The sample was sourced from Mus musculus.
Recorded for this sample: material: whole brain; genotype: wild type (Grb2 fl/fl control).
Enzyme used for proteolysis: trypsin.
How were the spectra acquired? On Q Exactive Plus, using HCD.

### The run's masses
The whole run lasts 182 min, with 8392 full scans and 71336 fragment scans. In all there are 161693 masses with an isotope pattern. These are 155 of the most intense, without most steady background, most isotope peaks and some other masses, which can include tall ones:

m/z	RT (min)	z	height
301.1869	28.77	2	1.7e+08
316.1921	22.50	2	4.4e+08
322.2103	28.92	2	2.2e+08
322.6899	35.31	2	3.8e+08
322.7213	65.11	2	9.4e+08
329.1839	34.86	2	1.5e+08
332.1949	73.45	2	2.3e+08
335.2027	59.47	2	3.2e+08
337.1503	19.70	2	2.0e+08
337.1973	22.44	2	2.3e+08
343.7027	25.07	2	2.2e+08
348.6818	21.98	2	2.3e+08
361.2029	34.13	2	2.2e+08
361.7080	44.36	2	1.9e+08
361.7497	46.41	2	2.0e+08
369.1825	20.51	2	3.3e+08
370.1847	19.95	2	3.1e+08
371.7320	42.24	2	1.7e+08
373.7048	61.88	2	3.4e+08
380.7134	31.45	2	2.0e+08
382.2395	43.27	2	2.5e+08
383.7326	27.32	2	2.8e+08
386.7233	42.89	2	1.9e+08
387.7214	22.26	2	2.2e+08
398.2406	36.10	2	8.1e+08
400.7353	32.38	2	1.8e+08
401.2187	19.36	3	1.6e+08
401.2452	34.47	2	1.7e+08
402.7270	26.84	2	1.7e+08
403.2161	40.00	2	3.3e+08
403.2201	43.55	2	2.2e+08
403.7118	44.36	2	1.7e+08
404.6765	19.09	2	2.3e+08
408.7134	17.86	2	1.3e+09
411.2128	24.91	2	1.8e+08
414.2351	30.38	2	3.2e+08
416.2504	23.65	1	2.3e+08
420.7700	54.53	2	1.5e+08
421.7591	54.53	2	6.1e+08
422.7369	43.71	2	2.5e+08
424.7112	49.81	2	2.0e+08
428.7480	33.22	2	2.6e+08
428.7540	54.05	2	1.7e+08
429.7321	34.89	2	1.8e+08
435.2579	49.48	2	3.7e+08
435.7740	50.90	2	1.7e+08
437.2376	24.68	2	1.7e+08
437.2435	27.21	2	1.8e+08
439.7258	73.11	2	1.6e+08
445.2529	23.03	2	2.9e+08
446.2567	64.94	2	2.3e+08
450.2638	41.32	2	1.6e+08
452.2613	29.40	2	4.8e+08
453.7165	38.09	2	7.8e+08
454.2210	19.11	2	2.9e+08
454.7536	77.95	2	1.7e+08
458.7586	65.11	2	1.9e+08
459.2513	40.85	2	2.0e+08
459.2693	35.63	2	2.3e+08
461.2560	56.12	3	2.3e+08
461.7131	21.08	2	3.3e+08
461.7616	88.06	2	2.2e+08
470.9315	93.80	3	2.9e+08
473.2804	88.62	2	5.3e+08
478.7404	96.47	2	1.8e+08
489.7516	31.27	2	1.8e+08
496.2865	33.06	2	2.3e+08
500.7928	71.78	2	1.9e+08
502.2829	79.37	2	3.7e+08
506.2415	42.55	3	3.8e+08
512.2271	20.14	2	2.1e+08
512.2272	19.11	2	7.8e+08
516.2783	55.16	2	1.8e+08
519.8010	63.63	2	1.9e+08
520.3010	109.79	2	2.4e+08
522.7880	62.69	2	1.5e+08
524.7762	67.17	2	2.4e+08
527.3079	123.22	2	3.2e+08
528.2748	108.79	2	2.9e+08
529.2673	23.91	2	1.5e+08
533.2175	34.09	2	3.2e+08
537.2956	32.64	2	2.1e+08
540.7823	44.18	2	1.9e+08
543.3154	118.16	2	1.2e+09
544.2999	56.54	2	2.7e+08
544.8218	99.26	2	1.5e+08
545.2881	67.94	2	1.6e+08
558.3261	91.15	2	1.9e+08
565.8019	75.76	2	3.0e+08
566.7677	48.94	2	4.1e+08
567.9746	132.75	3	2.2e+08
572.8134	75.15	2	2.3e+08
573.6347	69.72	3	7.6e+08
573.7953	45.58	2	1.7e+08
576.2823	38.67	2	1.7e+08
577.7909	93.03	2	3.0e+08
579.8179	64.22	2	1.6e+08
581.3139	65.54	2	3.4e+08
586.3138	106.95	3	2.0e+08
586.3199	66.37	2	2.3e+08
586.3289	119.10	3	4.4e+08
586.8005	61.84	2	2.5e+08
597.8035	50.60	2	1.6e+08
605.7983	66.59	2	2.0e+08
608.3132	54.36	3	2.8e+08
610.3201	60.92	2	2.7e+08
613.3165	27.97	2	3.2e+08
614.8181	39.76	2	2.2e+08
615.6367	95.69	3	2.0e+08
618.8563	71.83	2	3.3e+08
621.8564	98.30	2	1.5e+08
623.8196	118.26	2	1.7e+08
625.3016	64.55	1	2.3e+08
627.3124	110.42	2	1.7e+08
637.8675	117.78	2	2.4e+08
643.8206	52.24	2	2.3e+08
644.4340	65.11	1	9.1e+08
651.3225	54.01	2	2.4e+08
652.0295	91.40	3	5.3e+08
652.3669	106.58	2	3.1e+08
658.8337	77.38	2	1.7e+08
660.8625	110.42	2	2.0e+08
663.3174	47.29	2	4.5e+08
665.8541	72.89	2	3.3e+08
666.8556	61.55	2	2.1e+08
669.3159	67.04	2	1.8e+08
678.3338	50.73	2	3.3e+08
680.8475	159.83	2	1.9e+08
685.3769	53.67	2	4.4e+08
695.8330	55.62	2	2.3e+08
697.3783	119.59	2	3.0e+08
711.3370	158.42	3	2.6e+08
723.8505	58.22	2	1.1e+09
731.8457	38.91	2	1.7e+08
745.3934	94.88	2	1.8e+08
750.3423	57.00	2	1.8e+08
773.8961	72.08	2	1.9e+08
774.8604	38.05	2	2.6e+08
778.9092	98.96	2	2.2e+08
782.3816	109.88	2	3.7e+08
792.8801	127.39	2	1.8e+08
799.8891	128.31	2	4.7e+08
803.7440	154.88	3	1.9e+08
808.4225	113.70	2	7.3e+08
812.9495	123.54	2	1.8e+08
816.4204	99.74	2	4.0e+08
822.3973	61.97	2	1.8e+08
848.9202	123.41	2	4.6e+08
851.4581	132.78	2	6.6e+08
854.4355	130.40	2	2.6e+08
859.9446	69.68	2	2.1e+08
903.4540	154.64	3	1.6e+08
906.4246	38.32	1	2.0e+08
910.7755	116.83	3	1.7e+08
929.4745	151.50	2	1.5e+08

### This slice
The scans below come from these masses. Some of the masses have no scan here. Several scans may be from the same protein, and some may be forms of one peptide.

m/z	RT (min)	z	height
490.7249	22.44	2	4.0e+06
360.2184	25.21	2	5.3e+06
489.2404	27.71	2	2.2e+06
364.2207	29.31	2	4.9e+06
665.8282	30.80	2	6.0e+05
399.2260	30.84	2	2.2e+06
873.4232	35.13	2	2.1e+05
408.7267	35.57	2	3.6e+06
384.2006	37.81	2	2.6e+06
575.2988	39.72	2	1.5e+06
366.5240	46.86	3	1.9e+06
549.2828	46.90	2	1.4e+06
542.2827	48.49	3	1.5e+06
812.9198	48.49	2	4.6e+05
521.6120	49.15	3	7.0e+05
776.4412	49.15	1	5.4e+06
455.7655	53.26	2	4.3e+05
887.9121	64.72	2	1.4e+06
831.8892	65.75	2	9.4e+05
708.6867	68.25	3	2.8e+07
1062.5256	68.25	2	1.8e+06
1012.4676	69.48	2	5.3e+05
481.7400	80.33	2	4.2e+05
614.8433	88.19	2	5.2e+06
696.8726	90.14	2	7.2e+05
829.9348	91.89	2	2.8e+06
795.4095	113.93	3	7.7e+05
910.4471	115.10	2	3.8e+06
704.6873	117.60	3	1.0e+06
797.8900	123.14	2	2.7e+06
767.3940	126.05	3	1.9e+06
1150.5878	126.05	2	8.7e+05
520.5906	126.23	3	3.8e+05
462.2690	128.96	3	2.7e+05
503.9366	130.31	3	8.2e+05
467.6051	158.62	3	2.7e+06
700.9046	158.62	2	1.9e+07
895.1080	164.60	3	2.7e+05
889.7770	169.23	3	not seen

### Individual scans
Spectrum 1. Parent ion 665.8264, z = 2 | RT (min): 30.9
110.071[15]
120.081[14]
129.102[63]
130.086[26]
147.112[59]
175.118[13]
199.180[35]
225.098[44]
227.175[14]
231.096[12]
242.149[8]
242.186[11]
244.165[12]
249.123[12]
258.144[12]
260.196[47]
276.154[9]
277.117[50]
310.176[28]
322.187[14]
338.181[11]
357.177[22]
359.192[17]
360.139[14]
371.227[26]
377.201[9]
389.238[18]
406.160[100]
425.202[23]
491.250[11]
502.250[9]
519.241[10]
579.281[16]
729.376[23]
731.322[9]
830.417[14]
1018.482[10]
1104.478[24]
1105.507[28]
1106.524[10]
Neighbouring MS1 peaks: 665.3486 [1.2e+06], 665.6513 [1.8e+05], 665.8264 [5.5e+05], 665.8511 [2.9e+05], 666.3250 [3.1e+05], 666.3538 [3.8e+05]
Fragment ions: 147.112 -> y1+ +K, 244.165 -> y2+ +P, 731.322 -> y6+, 1104.478 -> y10+, 227.175 -> b2+ +LL, 129.102 -> y1-H2O+, 130.086 -> y1-NH3+, 199.180 -> a2+
Rank 1: LLSSAQDEDQPK - likely, 65%

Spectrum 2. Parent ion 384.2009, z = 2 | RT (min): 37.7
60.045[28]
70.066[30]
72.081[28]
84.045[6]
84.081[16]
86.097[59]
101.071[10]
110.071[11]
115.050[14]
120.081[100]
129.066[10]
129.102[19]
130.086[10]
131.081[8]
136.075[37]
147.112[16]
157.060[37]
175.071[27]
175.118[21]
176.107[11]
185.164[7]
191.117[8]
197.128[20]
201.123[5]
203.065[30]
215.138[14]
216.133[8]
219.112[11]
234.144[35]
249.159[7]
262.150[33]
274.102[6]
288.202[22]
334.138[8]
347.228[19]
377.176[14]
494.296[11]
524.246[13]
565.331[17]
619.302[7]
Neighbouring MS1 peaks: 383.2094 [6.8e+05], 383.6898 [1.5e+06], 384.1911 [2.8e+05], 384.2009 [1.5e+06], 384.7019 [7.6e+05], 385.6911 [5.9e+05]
Fragment ions: 147.112 -> y1+ +K, 234.144 -> y2+ +S, 347.228 -> y3+ +L, 494.296 -> y4+ +F, 565.331 -> y5+ +A, 203.065 -> b2+ +SD, 274.102 -> b3+ +A, 129.102 -> y1-H2O+, 130.086 -> y1-NH3+, 216.133 -> y2-H2O+, 60.045 -> a1+, 175.071 -> a2+, 191.117 -> internal AF-CO, 201.123 -> internal LS, 219.112 -> internal AF, 334.138 -> internal DAF, 84.081 -> Imm-K-NH3, 86.097 -> Imm-L/I, 120.081 -> Imm-F
Rank 1: SDAFLSK - near certain, 99%

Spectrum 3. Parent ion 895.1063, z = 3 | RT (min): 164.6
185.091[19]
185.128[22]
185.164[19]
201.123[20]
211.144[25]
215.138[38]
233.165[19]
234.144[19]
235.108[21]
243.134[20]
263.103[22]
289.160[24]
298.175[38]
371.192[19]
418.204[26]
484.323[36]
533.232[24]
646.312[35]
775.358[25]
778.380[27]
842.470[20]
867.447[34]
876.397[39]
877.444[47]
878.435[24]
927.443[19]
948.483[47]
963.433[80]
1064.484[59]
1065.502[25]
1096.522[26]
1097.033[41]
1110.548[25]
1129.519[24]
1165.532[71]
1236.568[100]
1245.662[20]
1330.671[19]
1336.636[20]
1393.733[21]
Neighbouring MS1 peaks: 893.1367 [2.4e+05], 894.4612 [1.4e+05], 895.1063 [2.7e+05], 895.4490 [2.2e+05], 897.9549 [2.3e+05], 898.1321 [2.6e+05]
Fragment ions: 289.160 -> y2+ +NR, 418.204 -> y3+ +E, 533.232 -> y4+ +D, 646.312 -> y5+ +L, 775.358 -> y6+ +E, 876.397 -> y7+ +T, 963.433 -> y8+ +S, 1064.484 -> y9+ +T, 1165.532 -> y10+ +T, 1236.568 -> y11+ +A, 243.134 -> b2+ +LE, 371.192 -> b3+ +Q, 778.380 -> b6+ +M[+15.9949]FL, 877.444 -> b7+ +V, 948.483 -> b8+ +A, 1330.671 -> b12-H2O+, 215.138 -> a2+, 185.128 -> internal AL, 201.123 -> internal TV
Rank 1: LEQM[+15.9949]FLVALADTVATTSTELDENR - near certain, 99%

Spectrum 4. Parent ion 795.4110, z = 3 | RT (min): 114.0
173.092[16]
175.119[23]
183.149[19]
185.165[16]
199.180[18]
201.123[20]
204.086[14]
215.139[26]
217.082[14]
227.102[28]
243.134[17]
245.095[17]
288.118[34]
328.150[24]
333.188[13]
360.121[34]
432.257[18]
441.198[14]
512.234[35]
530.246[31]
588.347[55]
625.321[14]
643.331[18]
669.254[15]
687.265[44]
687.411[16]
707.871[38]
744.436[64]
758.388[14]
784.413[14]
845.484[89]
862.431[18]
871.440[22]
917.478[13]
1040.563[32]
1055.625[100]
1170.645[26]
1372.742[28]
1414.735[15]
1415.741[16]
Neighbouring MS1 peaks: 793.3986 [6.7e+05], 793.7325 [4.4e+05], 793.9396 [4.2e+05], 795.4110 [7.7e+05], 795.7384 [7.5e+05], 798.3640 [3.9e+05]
Fragment ions: 175.119 -> y1+ +R, 333.188 -> y3+ +AS, 432.257 -> y4+ +V, 588.347 -> y6+ +GV, 687.411 -> y7+ +V, 744.436 -> y8+ +G, 845.484 -> y9+ +T, 1055.625 -> y11+ +PI, 1170.645 -> y12+ +D, 1414.735 -> y14+ +PM[+15.9949], 707.871 -> y14++, 758.388 -> y15++ +T, 871.440 -> y17++ +PE, 243.134 -> b2+ +EL, 530.246 -> b5+ +SEA, 643.331 -> b6+ +L, 862.431 -> y17-H2O++, 441.198 -> b4-H2O+, 512.234 -> b5-H2O+, 625.321 -> b6-H2O+, 215.139 -> a2+, 201.123 -> internal LS, 217.082 -> internal SE, 227.102 -> internal PE, 245.095 -> internal PM[+15.9949], 288.118 -> internal SEA, 328.150 -> internal PET, 360.121 -> internal PM[+15.9949]D, 687.265 -> internal PETPM[+15.9949]D, 1415.741 -> y14+ iso1
Rank 1: ELSEALPETPM[+15.9949]DPITGVGVVASR - very likely, 90%

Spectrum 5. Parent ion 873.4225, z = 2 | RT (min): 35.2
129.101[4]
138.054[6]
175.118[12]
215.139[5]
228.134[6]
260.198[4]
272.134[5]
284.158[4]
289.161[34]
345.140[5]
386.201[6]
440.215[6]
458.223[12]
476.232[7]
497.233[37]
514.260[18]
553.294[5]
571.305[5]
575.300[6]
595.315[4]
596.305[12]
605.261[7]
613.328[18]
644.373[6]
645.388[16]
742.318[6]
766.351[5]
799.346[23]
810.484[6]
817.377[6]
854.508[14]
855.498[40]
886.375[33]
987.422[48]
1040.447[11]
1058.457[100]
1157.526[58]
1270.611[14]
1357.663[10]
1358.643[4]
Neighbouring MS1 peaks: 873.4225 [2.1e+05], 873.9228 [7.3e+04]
Fragment ions: 175.118 -> y1+ +R, 289.161 -> y2+ +N, 605.261 -> y5+ +SND, 742.318 -> y6+ +H, 799.346 -> y7+ +G, 886.375 -> y8+ +S, 987.422 -> y9+ +T, 1058.457 -> y10+ +A, 1157.526 -> y11+ +V, 1270.611 -> y12+ +L, 766.351 -> y15++ +SSS, 215.139 -> b2+ +IT, 476.232 -> b5+ +SSS, 272.134 -> y2-NH3+, 1040.447 -> y10-H2O+, 284.158 -> b3-H2O+, 458.223 -> b5-H2O+
Rank 1: ITSSSLVATSGHSNDNR - near certain, 99%

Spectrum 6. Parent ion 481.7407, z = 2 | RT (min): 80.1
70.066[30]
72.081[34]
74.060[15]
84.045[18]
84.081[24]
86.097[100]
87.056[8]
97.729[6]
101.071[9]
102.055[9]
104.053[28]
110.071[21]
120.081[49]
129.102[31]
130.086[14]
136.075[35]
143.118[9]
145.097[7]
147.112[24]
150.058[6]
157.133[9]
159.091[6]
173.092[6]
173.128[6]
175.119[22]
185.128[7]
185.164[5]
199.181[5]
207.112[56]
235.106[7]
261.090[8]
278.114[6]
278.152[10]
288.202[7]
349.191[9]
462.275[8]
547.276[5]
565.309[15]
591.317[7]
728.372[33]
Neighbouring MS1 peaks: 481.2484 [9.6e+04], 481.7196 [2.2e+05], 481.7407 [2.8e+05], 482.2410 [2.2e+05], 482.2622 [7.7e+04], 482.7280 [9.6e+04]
Fragment ions: 175.119 -> y1+ +R, 288.202 -> y2+ +L, 565.309 -> y4+ +NY, 728.372 -> y5+ +Y, 235.106 -> b2+ +SF, 207.112 -> a2+, 278.114 -> internal YN, 86.097 -> Imm-L/I, 87.056 -> Imm-N, 120.081 -> Imm-F, 136.075 -> Imm-Y
Rank 1: SFYNYLR - toss-up, 50%

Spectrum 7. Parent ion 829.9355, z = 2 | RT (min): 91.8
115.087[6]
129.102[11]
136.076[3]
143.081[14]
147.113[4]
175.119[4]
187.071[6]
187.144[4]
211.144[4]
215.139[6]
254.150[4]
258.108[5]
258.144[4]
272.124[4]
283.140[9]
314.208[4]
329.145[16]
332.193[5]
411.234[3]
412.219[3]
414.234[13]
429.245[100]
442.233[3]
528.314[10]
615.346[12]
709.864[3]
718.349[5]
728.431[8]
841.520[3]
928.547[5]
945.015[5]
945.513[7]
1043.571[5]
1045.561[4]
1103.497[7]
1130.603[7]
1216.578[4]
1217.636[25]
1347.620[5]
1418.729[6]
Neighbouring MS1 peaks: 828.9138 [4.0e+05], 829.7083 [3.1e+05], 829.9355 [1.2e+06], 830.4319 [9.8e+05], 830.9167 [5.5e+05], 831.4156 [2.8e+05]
Fragment ions: 147.113 -> y1+ +K, 332.193 -> y3+ +GQ, 429.245 -> y4+ +P, 528.314 -> y5+ +V, 615.346 -> y6+ +S, 728.431 -> y7+ +L, 841.520 -> y8+ +L, 928.547 -> y9+ +S, 1043.571 -> y10+ +D, 1130.603 -> y11+ +S, 1217.636 -> y12+ +S, 143.081 -> b2+ +AA, 272.124 -> b3+ +E, 329.145 -> b4+ +G, 442.233 -> b5+ +I, 129.102 -> y1-H2O+, 258.144 -> y2-NH3+, 411.234 -> y4-H2O+, 412.219 -> y4-NH3+, 115.087 -> a2+, 414.234 -> a5+, 187.071 -> internal EG, 254.150 -> internal VPG, 258.108 -> internal AEG, 283.140 -> internal PGQ
Rank 1: AAEGISSDSLLSVPGQK - near certain, 99%
Probably co-isolated: TLVMLDEQGEQLER (2+), giving 175.119 -> y1+, 215.139 -> b2+, 314.208 -> b3+, 1103.497 -> y9+, 1216.578 -> y10+, 1347.620 -> y11+

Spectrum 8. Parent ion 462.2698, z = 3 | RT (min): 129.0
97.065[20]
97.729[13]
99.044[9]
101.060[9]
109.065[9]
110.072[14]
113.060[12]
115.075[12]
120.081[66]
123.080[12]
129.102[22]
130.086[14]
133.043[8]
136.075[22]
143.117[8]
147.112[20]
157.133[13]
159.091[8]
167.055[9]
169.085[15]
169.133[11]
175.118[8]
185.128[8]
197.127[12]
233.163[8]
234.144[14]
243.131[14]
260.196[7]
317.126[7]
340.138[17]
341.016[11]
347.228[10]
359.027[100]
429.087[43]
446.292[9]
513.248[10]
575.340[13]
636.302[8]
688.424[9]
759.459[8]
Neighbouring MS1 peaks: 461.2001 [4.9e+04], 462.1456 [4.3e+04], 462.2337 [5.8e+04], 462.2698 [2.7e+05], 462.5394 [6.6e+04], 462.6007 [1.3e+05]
Fragment ions: 147.112 -> y1+ +K, 234.144 -> y2+ +S, 347.228 -> y3+ +L, 446.292 -> y4+ +V, 575.340 -> y5+ +E, 688.424 -> y6+ +L, 759.459 -> y7+ +A, 317.126 -> b3+ +VGC[+57.0215], 513.248 -> b5+ +PV, 130.086 -> y1-NH3+, 109.065 -> y2-NH3++, 129.102 -> a2+, 133.043 -> Imm-C(cam)
Rank 1: VGC[+57.0215]PVLALEVLSK - very likely, 90%

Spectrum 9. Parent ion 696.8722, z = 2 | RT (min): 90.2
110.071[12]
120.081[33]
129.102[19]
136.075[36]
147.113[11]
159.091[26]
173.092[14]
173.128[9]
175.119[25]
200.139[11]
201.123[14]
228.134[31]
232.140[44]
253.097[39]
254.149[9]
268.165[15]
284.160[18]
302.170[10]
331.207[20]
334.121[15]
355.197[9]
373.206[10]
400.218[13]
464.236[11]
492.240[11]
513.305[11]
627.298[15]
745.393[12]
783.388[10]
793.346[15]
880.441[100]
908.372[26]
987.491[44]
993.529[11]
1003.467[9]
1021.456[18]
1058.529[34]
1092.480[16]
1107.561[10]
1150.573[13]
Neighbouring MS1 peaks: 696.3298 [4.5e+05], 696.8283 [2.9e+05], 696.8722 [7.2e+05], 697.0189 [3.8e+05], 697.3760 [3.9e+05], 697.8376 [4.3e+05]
Fragment ions: 147.113 -> y1+ +K, 464.236 -> y4+ +TSE, 627.298 -> y5+ +Y, 783.388 -> y7+ +GV, 880.441 -> y8+ +P, 993.529 -> y9+ +L, 1107.561 -> y10+ +N, 173.092 -> b2+ +AT, 400.218 -> b4+ +LN, 513.305 -> b5+ +L, 129.102 -> y1-H2O+, 268.165 -> b3-H2O+, 254.149 -> internal PGV, 136.075 -> Imm-Y
Rank 1: ATLNLPGVYTSEK - near certain, 99%

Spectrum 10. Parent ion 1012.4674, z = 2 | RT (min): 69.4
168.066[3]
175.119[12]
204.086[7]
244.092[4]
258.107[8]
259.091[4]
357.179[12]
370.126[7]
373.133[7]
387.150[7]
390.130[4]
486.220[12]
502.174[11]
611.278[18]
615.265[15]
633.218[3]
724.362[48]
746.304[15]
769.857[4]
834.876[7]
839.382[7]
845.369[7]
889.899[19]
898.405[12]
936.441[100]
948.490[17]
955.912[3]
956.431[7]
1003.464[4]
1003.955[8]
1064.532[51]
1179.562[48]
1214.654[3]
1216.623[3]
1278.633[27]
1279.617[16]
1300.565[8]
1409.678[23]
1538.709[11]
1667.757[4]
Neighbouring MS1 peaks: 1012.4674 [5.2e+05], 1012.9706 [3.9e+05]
Fragment ions: 175.119 -> y1+ +R, 611.278 -> y5+, 724.362 -> y6+ +I, 839.382 -> y7+ +D, 936.441 -> y8+ +P, 1064.532 -> y9+ +K, 1179.562 -> y10+ +D, 1278.633 -> y11+ +V, 1409.678 -> y12+ +M, 1538.709 -> y13+ +E, 769.857 -> y13++, 1667.757 -> y14+ +E, 898.405 -> y15++ +Q, 955.912 -> y16++ +D, 357.179 -> b3+ +LDQ, 486.220 -> b4+ +E, 615.265 -> b5+ +E, 746.304 -> b6+ +M, 845.369 -> b7+ +V, 1300.565 -> b11+, 889.899 -> y15-NH3++, 1003.464 -> precursor-H2O++, 1003.955 -> precursor-NH3++, 244.092 -> internal DQ, 258.107 -> internal QE, 259.091 -> internal EE, 373.133 -> internal DQE, 387.150 -> internal QEE, 390.130 -> internal EEM, 502.174 -> internal DQEE
Rank 1: LDQEEMVDKPDIGSYER - near certain, 99%

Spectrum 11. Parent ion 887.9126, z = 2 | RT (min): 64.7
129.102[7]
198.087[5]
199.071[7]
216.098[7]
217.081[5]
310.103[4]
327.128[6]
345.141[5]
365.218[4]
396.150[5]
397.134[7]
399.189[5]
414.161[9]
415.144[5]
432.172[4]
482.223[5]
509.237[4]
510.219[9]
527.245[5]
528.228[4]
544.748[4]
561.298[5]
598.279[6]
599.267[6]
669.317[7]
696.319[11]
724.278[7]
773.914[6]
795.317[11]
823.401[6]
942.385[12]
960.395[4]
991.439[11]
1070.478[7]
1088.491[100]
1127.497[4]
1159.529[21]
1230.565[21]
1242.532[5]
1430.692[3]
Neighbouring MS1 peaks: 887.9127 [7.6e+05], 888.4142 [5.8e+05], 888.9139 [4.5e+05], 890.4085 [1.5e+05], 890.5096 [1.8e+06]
Fragment ions: 724.278 -> y6+, 795.317 -> y7+ +A, 991.439 -> y9+ +PV, 1088.491 -> y10+ +P, 544.748 -> y10++, 1159.529 -> y11+ +A, 1230.565 -> y12+ +A, 1430.692 -> y14+ +SI, 216.098 -> b2+ +QS, 345.141 -> b3+ +E, 432.172 -> b4+ +S, 129.102 -> y1-H2O+, 1070.478 -> y10-H2O+, 198.087 -> b2-H2O+, 199.071 -> b2-NH3+, 327.128 -> b3-H2O+, 414.161 -> b4-H2O+, 415.144 -> b4-NH3+, 527.245 -> b5-H2O+, 528.228 -> b5-NH3+, 598.279 -> b6-H2O+, 599.267 -> b6-NH3+, 669.317 -> b7-H2O+, 217.081 -> internal SE, 365.218 -> internal APPV
Rank 1: QSESIAAPPVASEDMDK - near certain, 99%

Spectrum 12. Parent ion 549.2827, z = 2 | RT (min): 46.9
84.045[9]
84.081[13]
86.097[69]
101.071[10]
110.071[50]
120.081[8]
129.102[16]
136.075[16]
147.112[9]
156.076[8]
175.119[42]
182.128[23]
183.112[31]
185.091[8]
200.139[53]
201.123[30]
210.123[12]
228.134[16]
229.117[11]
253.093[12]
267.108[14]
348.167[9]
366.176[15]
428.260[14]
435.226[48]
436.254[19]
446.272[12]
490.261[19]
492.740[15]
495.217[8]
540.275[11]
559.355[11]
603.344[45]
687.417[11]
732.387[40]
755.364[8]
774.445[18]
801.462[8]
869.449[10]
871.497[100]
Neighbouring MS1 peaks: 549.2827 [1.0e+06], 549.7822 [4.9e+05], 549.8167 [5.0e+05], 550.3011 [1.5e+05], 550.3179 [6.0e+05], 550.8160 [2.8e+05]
Fragment ions: 175.119 -> y1+ +R, 490.261 -> y4+ +SLD, 603.344 -> y5+ +L, 732.387 -> y6+ +E, 869.449 -> y7+ +H, 435.226 -> y7++, 492.740 -> y8++ +D, 229.117 -> b2+ +LD, 366.176 -> b3+ +H, 495.217 -> b4+ +E, 348.167 -> b6++ +LS, 201.123 -> a2+, 540.275 -> precursor-H2O++, 253.093 -> internal DH, 267.108 -> internal HE, 84.045 -> Imm-E-H2O, 86.097 -> Imm-L/I, 110.071 -> Imm-H
Rank 1: LDHELSLDR - near certain, 99%
Probably co-isolated: QVPSQIAVTR (2+), giving 228.134 -> b2+, 446.272 -> y4+, 559.355 -> y5+, 687.417 -> y6+, 774.445 -> y7+, 871.497 -> y8+

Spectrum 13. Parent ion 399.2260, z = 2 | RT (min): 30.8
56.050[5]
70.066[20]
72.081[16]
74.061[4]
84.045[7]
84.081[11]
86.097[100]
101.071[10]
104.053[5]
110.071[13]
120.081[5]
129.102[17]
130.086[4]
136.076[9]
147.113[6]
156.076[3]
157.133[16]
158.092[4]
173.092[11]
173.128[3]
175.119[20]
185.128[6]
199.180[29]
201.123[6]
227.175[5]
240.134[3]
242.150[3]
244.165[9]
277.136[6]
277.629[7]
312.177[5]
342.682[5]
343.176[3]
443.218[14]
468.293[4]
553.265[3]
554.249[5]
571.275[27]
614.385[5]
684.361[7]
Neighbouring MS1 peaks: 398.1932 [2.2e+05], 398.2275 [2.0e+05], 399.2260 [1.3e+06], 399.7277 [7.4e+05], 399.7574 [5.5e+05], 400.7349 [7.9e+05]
Fragment ions: 175.119 -> y1+ +R, 312.177 -> y2+ +H, 443.218 -> y3+ +M, 571.275 -> y5+ +AG, 684.361 -> y6+ +L, 342.682 -> y6++, 227.175 -> b2+ +LL, 158.092 -> y1-NH3+, 554.249 -> y5-NH3+, 277.629 -> y5-NH3++, 199.180 -> a2+, 157.133 -> internal LA-CO, 185.128 -> internal LA, 242.150 -> internal LAG, 86.097 -> Imm-L/I, 104.053 -> Imm-M, 110.071 -> Imm-H
Rank 1: LLAGMHR - near certain, 98%

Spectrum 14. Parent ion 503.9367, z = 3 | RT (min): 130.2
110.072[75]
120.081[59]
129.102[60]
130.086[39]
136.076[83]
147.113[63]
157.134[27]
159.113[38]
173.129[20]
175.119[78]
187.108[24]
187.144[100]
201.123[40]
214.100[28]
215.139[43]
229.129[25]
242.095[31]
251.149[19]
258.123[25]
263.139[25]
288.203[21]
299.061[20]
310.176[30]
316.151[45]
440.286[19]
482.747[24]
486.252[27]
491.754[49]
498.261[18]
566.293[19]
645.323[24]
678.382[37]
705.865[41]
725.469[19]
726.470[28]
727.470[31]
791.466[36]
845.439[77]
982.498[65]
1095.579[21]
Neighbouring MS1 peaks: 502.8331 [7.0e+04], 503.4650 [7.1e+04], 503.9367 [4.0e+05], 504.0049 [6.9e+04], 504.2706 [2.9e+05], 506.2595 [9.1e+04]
Fragment ions: 147.113 -> y1+ +K, 310.176 -> y2+ +Y, 498.261 -> y4+ +ST, 645.323 -> y5+ +F, 845.439 -> y7+ +SL, 982.498 -> y8+ +H, 491.754 -> y8++, 1095.579 -> y9+ +L, 705.865 -> y12++ +SDI, 187.108 -> b2+ +VS, 129.102 -> y1-H2O+, 130.086 -> y1-NH3+, 482.747 -> y8-H2O++, 159.113 -> a2+, 173.129 -> internal SL-CO, 201.123 -> internal SL, 251.149 -> internal LH, 316.151 -> internal SDI, 110.072 -> Imm-H, 120.081 -> Imm-F, 136.076 -> Imm-Y
Rank 1: VSDILHSLFSTYK - near certain, 99%

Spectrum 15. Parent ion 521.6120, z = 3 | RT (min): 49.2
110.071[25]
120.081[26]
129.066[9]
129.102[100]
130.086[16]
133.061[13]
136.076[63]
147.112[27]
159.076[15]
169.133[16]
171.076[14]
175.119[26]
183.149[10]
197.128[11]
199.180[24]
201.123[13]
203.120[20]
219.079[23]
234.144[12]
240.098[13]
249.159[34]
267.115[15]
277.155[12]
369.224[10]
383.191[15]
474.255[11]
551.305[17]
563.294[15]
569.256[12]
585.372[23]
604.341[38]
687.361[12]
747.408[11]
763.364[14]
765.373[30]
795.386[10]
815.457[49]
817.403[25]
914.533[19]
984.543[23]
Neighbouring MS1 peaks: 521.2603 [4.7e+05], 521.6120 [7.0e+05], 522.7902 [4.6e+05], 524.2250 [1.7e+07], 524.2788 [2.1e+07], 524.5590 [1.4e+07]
Fragment ions: 175.119 -> y1+ +R, 604.341 -> y5+, 984.543 -> y9+, 159.076 -> b2+ +TG, 763.364 -> b7+, 136.076 -> Imm-Y
Rank 1: TGEYKPSPVNTLTR - very likely, 90%

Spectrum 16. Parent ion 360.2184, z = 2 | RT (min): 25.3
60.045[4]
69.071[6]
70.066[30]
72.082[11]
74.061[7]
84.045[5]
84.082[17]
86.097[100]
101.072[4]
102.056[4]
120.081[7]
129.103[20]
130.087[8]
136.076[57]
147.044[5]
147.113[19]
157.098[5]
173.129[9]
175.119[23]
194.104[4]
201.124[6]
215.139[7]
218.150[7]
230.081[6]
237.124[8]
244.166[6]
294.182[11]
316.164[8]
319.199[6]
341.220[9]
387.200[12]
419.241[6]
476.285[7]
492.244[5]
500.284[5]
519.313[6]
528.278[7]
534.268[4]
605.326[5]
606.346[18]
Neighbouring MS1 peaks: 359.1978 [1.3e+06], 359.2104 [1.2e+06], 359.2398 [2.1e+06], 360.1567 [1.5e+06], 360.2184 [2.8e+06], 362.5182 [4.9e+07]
Fragment ions: 147.113 -> y1+ +K, 218.150 -> y2+ +A, 319.199 -> y3+ +T, 519.313 -> y5+ +SL, 606.346 -> y6+ +S, 201.124 -> b2+ +IS, 129.103 -> y1-H2O+, 130.087 -> y1-NH3+, 173.129 -> a2+, 60.045 -> Imm-S, 74.061 -> Imm-T, 84.082 -> Imm-K-NH3, 86.097 -> Imm-L/I
Rank 1: ISSLTAK - near certain, 99%

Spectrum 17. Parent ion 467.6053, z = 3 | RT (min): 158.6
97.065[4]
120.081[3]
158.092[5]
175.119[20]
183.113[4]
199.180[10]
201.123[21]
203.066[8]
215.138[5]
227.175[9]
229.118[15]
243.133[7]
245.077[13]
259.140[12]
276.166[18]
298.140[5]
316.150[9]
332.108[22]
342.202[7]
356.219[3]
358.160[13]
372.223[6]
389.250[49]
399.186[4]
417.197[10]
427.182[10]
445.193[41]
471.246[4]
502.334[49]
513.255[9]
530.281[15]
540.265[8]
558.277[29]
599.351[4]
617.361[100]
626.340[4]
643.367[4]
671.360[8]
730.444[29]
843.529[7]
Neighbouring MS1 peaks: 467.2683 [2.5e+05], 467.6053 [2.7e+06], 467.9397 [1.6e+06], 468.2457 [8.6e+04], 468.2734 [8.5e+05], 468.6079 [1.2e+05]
Fragment ions: 175.119 -> y1+ +R, 276.166 -> y2+ +T, 389.250 -> y3+ +L, 502.334 -> y4+ +I, 617.361 -> y5+ +D, 730.444 -> y6+ +I, 843.529 -> y7+ +L, 201.123 -> b2+ +LS, 316.150 -> b3+ +D, 445.193 -> b4+ +E, 558.277 -> b5+ +I, 671.360 -> b6+ +L, 158.092 -> y1-NH3+, 259.140 -> y2-NH3+, 372.223 -> y3-NH3+, 599.351 -> y5-H2O+, 183.113 -> b2-H2O+, 298.140 -> b3-H2O+, 427.182 -> b4-H2O+, 540.265 -> b5-H2O+, 417.197 -> a4+, 530.281 -> a5+, 643.367 -> a6+, 199.180 -> internal IL-CO, 203.066 -> internal SD, 215.138 -> internal LT, 227.175 -> internal IL, 229.118 -> internal ID, 243.133 -> internal EI, 245.077 -> internal DE, 332.108 -> internal SDE, 342.202 -> internal LID, 356.219 -> internal EIL, 358.160 -> internal DEI, 471.246 -> internal DEIL
Rank 1: LSDEILIDILTR - near certain, 99%

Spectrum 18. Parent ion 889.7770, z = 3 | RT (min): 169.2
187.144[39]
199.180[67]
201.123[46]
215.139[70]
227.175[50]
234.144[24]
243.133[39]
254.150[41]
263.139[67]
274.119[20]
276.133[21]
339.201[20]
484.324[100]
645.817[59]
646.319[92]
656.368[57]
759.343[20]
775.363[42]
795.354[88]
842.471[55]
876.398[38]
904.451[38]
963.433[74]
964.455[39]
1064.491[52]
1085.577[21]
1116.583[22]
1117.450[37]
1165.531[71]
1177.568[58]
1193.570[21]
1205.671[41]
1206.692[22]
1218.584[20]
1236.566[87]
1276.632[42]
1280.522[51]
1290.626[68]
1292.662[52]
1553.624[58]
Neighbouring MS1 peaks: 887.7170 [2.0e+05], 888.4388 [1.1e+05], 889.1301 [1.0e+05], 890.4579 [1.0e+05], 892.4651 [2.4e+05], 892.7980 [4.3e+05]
Relative to scan 3, this peptide measures about 15.99 Da lighter. The peaks in common include scan 3's b2+, y5+, y6+, y7+, y8+, y9+, y10+ and y11+.
Fragment ions: 646.319 -> y5+, 775.363 -> y6+ +E, 876.398 -> y7+ +T, 963.433 -> y8+ +S, 1064.491 -> y9+ +T, 1165.531 -> y10+ +T, 1236.566 -> y11+ +A, 243.133 -> b2+ +LE, 215.139 -> a2+
Rank 1: LEQMFLVALADTVATTSTELDENR - very likely, 90%

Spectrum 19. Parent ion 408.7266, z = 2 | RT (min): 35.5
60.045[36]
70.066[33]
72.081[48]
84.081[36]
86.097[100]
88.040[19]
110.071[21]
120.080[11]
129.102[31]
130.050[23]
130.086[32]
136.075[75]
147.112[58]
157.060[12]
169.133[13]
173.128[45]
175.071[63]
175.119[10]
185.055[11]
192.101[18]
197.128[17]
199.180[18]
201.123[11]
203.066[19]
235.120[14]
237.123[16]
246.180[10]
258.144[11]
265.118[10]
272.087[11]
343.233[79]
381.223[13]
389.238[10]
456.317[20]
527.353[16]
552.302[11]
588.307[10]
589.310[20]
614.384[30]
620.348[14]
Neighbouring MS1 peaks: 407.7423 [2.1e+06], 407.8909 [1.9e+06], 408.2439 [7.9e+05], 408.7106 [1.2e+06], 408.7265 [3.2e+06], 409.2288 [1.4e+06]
Fragment ions: 147.112 -> y1+ +K, 246.180 -> y2+ +V, 343.233 -> y3+ +P, 456.317 -> y4+ +L, 527.353 -> y5+ +A, 614.384 -> y6+ +S, 203.066 -> b2+ +DS, 129.102 -> y1-H2O+, 130.086 -> y1-NH3+, 185.055 -> b2-H2O+, 272.087 -> b3-H2O+, 88.040 -> a1+, 175.071 -> a2+, 169.133 -> internal PV-CO, 197.128 -> internal PV, 60.045 -> Imm-S, 70.066 -> Imm-P, 72.081 -> Imm-V, 84.081 -> Imm-K-NH3, 86.097 -> Imm-L/I
Rank 1: DSSALPVK - near certain, 99%

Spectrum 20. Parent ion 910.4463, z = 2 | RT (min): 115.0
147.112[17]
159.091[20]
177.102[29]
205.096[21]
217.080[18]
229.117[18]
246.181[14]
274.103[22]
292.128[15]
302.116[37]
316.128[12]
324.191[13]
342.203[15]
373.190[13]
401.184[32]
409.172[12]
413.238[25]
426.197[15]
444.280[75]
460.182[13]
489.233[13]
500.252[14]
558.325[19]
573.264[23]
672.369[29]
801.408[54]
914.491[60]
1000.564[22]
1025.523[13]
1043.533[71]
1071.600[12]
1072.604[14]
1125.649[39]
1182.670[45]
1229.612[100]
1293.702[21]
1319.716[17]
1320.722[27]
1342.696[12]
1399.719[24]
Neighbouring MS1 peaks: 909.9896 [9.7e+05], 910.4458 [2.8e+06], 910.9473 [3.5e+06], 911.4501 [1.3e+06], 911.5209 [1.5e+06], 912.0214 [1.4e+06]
Fragment ions: 147.112 -> y1+ +K, 246.181 -> y2+ +V, 444.280 -> y4+ +PT, 558.325 -> y5+ +N, 672.369 -> y6+ +N, 801.408 -> y7+ +E, 914.491 -> y8+ +I, 1043.533 -> y9+ +E, 1229.612 -> y10+ +W, 1342.696 -> y11+ +L, 1399.719 -> y12+ +G, 205.096 -> b2+ +GF, 292.128 -> b3+ +S, 1025.523 -> y9-H2O+, 460.182 -> b5-H2O+, 573.264 -> b6-H2O+, 177.102 -> a2+, 217.080 -> internal SE, 274.103 -> internal SEG, 316.128 -> internal WE, 159.091 -> Imm-W
Rank 1: GFSEGLWEIENNPTVK - near certain, 99%

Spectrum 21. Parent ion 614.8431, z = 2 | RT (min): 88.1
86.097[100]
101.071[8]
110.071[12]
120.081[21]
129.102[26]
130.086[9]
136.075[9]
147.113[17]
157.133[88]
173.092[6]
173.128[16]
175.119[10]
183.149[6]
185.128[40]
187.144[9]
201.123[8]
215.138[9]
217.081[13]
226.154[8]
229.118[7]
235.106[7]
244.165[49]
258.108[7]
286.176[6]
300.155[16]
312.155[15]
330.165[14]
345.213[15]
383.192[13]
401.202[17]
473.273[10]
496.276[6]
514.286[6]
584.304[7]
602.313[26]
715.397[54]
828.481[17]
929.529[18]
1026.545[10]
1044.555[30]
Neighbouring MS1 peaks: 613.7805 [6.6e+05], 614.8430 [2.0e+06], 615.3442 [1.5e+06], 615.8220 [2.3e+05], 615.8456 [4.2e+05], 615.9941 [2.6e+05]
Fragment ions: 147.113 -> y1+ +K, 244.165 -> y2+ +P, 345.213 -> y3+ +T, 473.273 -> y4+ +Q, 602.313 -> y5+ +E, 715.397 -> y6+ +L, 828.481 -> y7+ +L, 929.529 -> y8+ +T, 1044.555 -> y9+ +D, 185.128 -> b2+ +AL, 300.155 -> b3+ +D, 401.202 -> b4+ +T, 514.286 -> b5+ +L, 129.102 -> y1-H2O+, 130.086 -> y1-NH3+, 226.154 -> y2-H2O+, 584.304 -> y5-H2O+, 1026.545 -> y9-H2O+, 383.192 -> b4-H2O+, 496.276 -> b5-H2O+, 157.133 -> a2+, 187.144 -> internal TL-CO, 201.123 -> internal LD-CO, 215.138 -> internal TL, 217.081 -> internal DT, 229.118 -> internal LD, 258.108 -> internal EQ, 312.155 -> internal LDT-H2O, 330.165 -> internal LDT, 86.097 -> Imm-L/I, 101.071 -> Imm-Q
Rank 1: ALDTLLEQTPK - near certain, 99%

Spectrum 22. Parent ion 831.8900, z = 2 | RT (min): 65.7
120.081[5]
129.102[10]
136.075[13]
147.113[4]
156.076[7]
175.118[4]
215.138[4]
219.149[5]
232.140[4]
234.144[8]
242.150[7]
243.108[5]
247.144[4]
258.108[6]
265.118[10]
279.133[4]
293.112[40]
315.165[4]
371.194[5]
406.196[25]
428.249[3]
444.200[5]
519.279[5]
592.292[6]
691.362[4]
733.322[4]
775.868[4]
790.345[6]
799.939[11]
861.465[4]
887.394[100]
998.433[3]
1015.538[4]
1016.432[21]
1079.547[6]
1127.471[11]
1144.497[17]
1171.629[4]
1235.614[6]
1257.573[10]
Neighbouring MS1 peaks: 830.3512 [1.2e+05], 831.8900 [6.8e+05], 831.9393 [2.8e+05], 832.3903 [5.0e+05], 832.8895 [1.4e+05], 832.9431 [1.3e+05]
Fragment ions: 175.118 -> y1+ +R, 232.140 -> y2+ +G, 733.322 -> y9+, 790.345 -> y10+ +G, 887.394 -> y11+ +P, 444.200 -> y11++, 1016.432 -> y12+ +E, 1144.497 -> y13+ +Q, 1257.573 -> y14+ +L, 293.112 -> b2+ +YE, 406.196 -> b3+ +L, 519.279 -> b4+ +L, 998.433 -> y12-H2O+, 1127.471 -> y13-NH3+, 265.118 -> a2+, 242.150 -> internal LQ, 258.108 -> internal QE, 371.194 -> internal LQE, 136.075 -> Imm-Y
Rank 1: YELLQEPGGGGGSGEGR - near certain, 99%

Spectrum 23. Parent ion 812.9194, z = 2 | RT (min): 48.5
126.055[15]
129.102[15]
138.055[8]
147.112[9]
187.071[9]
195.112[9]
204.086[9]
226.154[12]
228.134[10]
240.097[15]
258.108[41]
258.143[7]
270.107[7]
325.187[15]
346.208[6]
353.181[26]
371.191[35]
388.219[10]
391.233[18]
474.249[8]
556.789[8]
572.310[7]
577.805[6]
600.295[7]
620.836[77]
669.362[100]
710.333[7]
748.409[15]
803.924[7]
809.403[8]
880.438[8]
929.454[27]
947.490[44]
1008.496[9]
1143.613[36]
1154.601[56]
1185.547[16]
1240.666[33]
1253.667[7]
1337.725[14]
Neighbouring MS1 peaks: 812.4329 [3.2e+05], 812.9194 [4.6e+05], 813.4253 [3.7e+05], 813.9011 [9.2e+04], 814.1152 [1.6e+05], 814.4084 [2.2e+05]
Fragment ions: 147.112 -> y1+ +K, 947.490 -> y8+, 474.249 -> y8++, 1143.613 -> y10+ +PV, 572.310 -> y10++, 1240.666 -> y11+ +P, 620.836 -> y11++, 1337.725 -> y12+ +P, 669.362 -> y12++, 187.071 -> b2+ +DA, 129.102 -> y1-H2O+, 270.107 -> b3-H2O+, 195.112 -> internal PP, 391.233 -> internal PPPV
Rank 1: DATPPPVPAERPSYK - very likely, 90%

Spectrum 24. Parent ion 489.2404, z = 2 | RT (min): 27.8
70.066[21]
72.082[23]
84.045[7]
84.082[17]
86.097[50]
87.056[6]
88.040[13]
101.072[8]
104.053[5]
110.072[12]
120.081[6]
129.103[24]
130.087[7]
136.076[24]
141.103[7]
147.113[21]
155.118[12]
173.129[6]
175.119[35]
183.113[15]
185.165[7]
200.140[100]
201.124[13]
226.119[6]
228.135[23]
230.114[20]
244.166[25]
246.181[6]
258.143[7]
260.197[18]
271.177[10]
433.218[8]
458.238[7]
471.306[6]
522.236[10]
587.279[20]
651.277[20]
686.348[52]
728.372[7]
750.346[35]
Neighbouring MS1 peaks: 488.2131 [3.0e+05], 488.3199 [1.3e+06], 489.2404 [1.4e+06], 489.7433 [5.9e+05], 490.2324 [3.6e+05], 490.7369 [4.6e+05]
Fragment ions: 175.119 -> y1+ +R, 522.236 -> y4+ +AM[+15.9949]E, 651.277 -> y5+ +E, 750.346 -> y6+ +V, 228.135 -> b2+ +NI, 458.238 -> y4-CH4SO+, 587.279 -> y5-CH4SO+, 686.348 -> y6-CH4SO+, 87.056 -> a1+, 200.140 -> a2+, 72.082 -> Imm-V, 84.045 -> Imm-E-H2O, 86.097 -> Imm-L/I, 104.053 -> Imm-M
Rank 1: NIVEAM[+15.9949]ER - near certain, 99%

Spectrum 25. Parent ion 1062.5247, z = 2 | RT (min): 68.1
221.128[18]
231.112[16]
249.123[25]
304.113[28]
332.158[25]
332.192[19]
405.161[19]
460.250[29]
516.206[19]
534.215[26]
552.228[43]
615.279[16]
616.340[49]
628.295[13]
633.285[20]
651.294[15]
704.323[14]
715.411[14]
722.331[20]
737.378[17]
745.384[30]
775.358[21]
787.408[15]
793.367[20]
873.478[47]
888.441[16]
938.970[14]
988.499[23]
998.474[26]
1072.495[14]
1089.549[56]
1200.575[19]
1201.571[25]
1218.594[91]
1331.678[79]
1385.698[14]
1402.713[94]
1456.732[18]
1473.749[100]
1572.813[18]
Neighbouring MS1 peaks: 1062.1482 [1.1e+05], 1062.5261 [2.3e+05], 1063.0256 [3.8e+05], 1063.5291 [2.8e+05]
Fragment ions: 332.192 -> y3+ +NAK, 460.250 -> y4+ +Q, 616.340 -> y6+ +GV, 745.384 -> y7+ +E, 873.478 -> y8+ +K, 988.499 -> y9+ +D, 1089.549 -> y10+ +T, 1218.594 -> y11+ +E, 1331.678 -> y12+ +I, 1402.713 -> y13+ +A, 1473.749 -> y14+ +A, 737.378 -> y14++, 1572.813 -> y15+ +V, 249.123 -> b2+ +FT, 552.228 -> b5+ +TSD, 651.294 -> b6+ +V, 722.331 -> b7+ +A, 793.367 -> b8+ +A, 1200.575 -> y11-H2O+, 1201.571 -> y11-NH3+, 1385.698 -> y13-NH3+, 1456.732 -> y14-NH3+, 231.112 -> b2-H2O+, 332.158 -> b3-H2O+, 534.215 -> b5-H2O+, 633.285 -> b6-H2O+, 704.323 -> b7-H2O+, 775.358 -> b8-H2O+, 888.441 -> b9-H2O+, 221.128 -> a2+, 304.113 -> internal TSD, 405.161 -> internal TTSD
Rank 1: FTTSDVAAIETDKEGVQNAK - near certain, 99%

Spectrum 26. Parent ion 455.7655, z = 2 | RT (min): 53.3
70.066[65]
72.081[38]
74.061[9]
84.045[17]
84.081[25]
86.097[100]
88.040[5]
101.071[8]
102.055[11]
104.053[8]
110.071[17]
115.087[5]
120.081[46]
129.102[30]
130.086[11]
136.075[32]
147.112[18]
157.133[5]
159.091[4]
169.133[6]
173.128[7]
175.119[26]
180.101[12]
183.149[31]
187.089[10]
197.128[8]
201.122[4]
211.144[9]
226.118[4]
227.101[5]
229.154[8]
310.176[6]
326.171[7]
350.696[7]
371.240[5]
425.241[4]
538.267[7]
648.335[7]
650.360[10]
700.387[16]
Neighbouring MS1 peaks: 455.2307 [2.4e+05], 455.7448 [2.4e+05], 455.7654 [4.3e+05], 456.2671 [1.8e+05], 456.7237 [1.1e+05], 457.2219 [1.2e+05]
Fragment ions: none made
Rank 1: no confident match

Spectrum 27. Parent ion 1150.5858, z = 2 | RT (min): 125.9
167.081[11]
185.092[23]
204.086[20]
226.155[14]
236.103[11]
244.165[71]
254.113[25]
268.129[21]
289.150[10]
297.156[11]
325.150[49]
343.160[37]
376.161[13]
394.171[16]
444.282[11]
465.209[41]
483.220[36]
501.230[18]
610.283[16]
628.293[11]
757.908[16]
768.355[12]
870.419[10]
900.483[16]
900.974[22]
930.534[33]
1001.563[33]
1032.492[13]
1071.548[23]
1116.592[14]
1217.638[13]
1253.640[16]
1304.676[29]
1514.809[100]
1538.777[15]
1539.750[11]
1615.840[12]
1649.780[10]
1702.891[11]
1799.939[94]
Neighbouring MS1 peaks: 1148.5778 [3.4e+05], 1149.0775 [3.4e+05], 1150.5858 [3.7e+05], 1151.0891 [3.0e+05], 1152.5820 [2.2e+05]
Fragment ions: 244.165 -> y2+ +PK, 444.282 -> y4+ +SI, 930.534 -> y8+, 1001.563 -> y9+ +A, 1116.592 -> y10+ +D, 1217.638 -> y11+ +T, 1304.676 -> y12+ +S, 1514.809 -> y14+ +PL, 757.908 -> y14++, 1702.891 -> y16+ +ST, 1799.939 -> y17+ +P, 1071.548 -> y21++, 343.160 -> b4+, 501.230 -> b6+ +SA, 226.155 -> y2-H2O+, 325.150 -> b4-H2O+, 483.220 -> b6-H2O+, 768.355 -> b9-H2O+, 167.081 -> internal PS-H2O, 185.092 -> internal PS
Rank 1: SAPSSAPSTPLSTDAPEFLSIPK - near certain, 99%

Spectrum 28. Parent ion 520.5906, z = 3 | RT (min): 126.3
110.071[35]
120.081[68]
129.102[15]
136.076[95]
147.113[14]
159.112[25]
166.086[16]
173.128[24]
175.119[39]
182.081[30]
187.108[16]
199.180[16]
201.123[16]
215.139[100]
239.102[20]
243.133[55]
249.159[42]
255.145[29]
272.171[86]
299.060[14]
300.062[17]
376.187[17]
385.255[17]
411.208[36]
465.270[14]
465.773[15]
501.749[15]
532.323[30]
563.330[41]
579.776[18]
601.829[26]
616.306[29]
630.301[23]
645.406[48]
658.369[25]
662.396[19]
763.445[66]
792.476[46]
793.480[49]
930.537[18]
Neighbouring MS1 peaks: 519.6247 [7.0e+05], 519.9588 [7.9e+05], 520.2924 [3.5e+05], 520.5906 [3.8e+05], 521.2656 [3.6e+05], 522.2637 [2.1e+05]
Fragment ions: 175.119 -> y1+ +R, 272.171 -> y2+ +P, 385.255 -> y3+ +L, 601.829 -> y10++, 255.145 -> y2-NH3+
Rank 1: QNDASLSLC[+57.0215]WLPR - toss-up, 60%

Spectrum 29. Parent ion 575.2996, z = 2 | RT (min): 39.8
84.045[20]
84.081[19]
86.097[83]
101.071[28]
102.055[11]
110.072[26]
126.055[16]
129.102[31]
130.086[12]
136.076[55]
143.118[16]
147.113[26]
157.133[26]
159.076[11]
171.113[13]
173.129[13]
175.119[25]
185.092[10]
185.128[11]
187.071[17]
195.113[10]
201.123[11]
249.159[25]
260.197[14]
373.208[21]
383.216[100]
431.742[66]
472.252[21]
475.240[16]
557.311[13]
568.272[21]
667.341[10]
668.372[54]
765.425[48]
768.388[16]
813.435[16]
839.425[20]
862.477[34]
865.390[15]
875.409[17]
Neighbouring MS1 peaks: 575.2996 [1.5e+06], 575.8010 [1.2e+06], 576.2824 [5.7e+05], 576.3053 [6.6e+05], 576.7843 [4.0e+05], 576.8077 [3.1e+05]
Against scan 23, this peptide measures about 475.24 Da lighter. The peaks in common include that scan's b2+. Shifted by that mass, divided by the ion's charge: scan 23's y8+ to 472.252 (y4+ here), y10+ to 668.372 (y6+ here), y11+ to 765.425 (y7+ here), y11++ to 383.216 (y7++ here), y12+ to 862.477 (y8+ here).
Fragment ions: 175.119 -> y1+ +R, 472.252 -> y4+ +PAE, 668.372 -> y6+ +PV, 765.425 -> y7+ +P, 383.216 -> y7++, 862.477 -> y8+ +P, 431.742 -> y8++, 187.071 -> b2+ +DA, 159.076 -> a2+, 84.045 -> Imm-E-H2O, 102.055 -> Imm-E
Rank 1: DATPPPVPAER - near certain, 99%

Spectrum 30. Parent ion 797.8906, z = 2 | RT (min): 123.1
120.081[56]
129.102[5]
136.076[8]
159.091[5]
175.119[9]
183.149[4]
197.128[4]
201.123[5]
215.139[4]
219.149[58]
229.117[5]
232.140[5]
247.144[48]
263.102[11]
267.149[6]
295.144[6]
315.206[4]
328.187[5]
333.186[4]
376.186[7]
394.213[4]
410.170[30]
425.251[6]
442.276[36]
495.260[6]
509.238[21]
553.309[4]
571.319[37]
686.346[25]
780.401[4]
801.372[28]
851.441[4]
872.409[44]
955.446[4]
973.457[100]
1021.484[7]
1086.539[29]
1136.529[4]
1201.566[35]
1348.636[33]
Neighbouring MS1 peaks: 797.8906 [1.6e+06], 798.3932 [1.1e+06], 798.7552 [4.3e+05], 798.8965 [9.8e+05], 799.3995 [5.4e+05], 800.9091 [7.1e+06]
Fragment ions: 175.119 -> y1+ +R, 232.140 -> y2+ +G, 442.276 -> y4+ +PL, 571.319 -> y5+ +E, 686.346 -> y6+ +D, 801.372 -> y7+ +D, 872.409 -> y8+ +A, 973.457 -> y9+ +T, 1086.539 -> y10+ +I, 1201.566 -> y11+ +D, 1348.636 -> y12+ +F, 247.144 -> b2+ +VF, 394.213 -> b3+ +F, 509.238 -> b4+ +D, 425.251 -> y4-NH3+, 553.309 -> y5-H2O+, 955.446 -> y9-H2O+, 219.149 -> a2+, 197.128 -> internal IT-H2O, 201.123 -> internal DI-CO, 215.139 -> internal IT, 229.117 -> internal DI, 263.102 -> internal FD, 267.149 -> internal FF-CO, 295.144 -> internal FF, 376.186 -> internal FDI, 410.170 -> internal FFD, 120.081 -> Imm-F
Rank 1: VFFDITADDEPLGR - near certain, 99%

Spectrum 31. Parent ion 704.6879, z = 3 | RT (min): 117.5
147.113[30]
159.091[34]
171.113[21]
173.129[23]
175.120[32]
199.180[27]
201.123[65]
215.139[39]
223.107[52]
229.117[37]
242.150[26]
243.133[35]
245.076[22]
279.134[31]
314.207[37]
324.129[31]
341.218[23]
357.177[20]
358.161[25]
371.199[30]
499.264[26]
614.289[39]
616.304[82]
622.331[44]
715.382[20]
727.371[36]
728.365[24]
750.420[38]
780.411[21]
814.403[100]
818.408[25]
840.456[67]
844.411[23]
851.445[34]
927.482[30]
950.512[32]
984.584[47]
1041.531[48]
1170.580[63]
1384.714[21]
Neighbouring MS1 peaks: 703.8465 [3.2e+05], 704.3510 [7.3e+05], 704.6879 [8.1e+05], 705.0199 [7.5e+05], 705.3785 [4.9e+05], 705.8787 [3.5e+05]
Fragment ions: 147.113 -> y1+ +K, 499.264 -> y4+ +QHS, 614.289 -> y5+ +D, 727.371 -> y6+ +L, 814.403 -> y7+ +S, 927.482 -> y8+ +L, 1041.531 -> y9+ +N, 1170.580 -> y10+ +E, 1384.714 -> y12+ +TL, 242.150 -> b3+ +AGI, 371.199 -> b4+ +E, 314.207 -> internal LSL, 357.177 -> internal LEN, 358.161 -> internal IED
Rank 1: AGIEDIETLENLSLDQHSK - near certain, 99%

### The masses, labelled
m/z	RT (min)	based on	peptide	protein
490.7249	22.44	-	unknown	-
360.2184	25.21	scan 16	ISSLTAK	Dmxl2
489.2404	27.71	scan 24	NIVEAM[+15.9949]ER	Ppia
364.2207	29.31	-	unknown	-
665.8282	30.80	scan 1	LLSSAQDEDQPK (uncertain)	Dmxl2, if the peptide is right
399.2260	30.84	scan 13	LLAGMHR	Mios
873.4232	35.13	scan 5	ITSSSLVATSGHSNDNR	Dmxl2
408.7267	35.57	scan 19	DSSALPVK	Dmxl2
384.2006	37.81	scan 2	SDAFLSK	Dmxl2
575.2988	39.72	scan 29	DATPPPVPAER	Dmxl2
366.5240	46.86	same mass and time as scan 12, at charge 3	LDHELSLDR	Dmxl2
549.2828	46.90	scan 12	LDHELSLDR	Dmxl2
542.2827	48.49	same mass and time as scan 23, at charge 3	DATPPPVPAERPSYK	Dmxl2
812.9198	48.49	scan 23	DATPPPVPAERPSYK	Dmxl2
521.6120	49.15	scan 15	TGEYKPSPVNTLTR	Pcdh7
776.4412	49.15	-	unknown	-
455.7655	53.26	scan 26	unknown	-
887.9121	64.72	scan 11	QSESIAAPPVASEDMDK	Dmxl2
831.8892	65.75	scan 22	YELLQEPGGGGGSGEGR	Pcdh7
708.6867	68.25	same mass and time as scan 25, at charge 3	FTTSDVAAIETDKEGVQNAK	Hk1
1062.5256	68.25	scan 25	FTTSDVAAIETDKEGVQNAK	Hk1
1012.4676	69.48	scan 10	LDQEEMVDKPDIGSYER	Dmxl2
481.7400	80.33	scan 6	SFYNYLR (only a guess)	Dmxl2, if the peptide is right
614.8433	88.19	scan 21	ALDTLLEQTPK	Dmxl2
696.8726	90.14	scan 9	ATLNLPGVYTSEK	Pitpnc1
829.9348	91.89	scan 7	AAEGISSDSLLSVPGQK	Dmxl2
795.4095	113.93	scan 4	ELSEALPETPM[+15.9949]DPITGVGVVASR	Mvb12b
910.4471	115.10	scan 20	GFSEGLWEIENNPTVK	Hdgf
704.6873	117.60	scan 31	AGIEDIETLENLSLDQHSK	Pdzd8
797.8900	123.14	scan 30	VFFDITADDEPLGR	Ppia
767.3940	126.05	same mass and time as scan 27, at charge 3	SAPSSAPSTPLSTDAPEFLSIPK	Pitpnc1
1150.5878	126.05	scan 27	SAPSSAPSTPLSTDAPEFLSIPK	Pitpnc1
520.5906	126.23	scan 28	QNDASLSLC[+57.0215]WLPR (uncertain)	Mios, if the peptide is right
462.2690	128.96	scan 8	VGC[+57.0215]PVLALEVLSK	Dmxl2
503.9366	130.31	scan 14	VSDILHSLFSTYK	Ranbp6
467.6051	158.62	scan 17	LSDEILIDILTR	Hk1
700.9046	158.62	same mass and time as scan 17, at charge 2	LSDEILIDILTR	Hk1
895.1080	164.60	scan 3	LEQM[+15.9949]FLVALADTVATTSTELDENR	Dmxl2
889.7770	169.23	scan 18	LEQMFLVALADTVATTSTELDENR	Dmxl2

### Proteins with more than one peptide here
- Scans 2, 3, 5, 7, 8, 10, 11, 12, 16, 18, 19, 21, 23 and 29: 13 peptides of DmX-like protein 2 (Dmxl2, Q8BPN8). These scans cover residues 446-454, 925-941, 1152-1158, 1528-1551, 1810-1820, 1894-1906, 1913-1919, 2105-2121, 2393-2409, 2427-2441, 2601-2608 and 2857-2873 of its 3032 residues. Scans 1 and 6 may belong here too.
- Scans 9 and 27: 2 peptides of Cytoplasmic phosphatidylinositol transfer protein 1 (Pitpnc1, Q8K4R4). These scans cover residues 270-292 and 313-325 of its 332 residues.
- Scans 15 and 22: 2 peptides of Protocadherin 7 (Pcdh7, A0A0A6YY83). These scans cover residues 180-196 and 1237-1250 of its 1255 residues.
- Scans 17 and 25: 2 peptides of Hexokinase-1 (Hk1, P17710). These scans cover residues 87-98 and 390-409 of its 974 residues.
- Scans 24 and 30: 2 peptides of Peptidyl-prolyl cis-trans isomerase A (Ppia, P17742). These scans cover residues 6-19 and 137-144 of its 164 residues.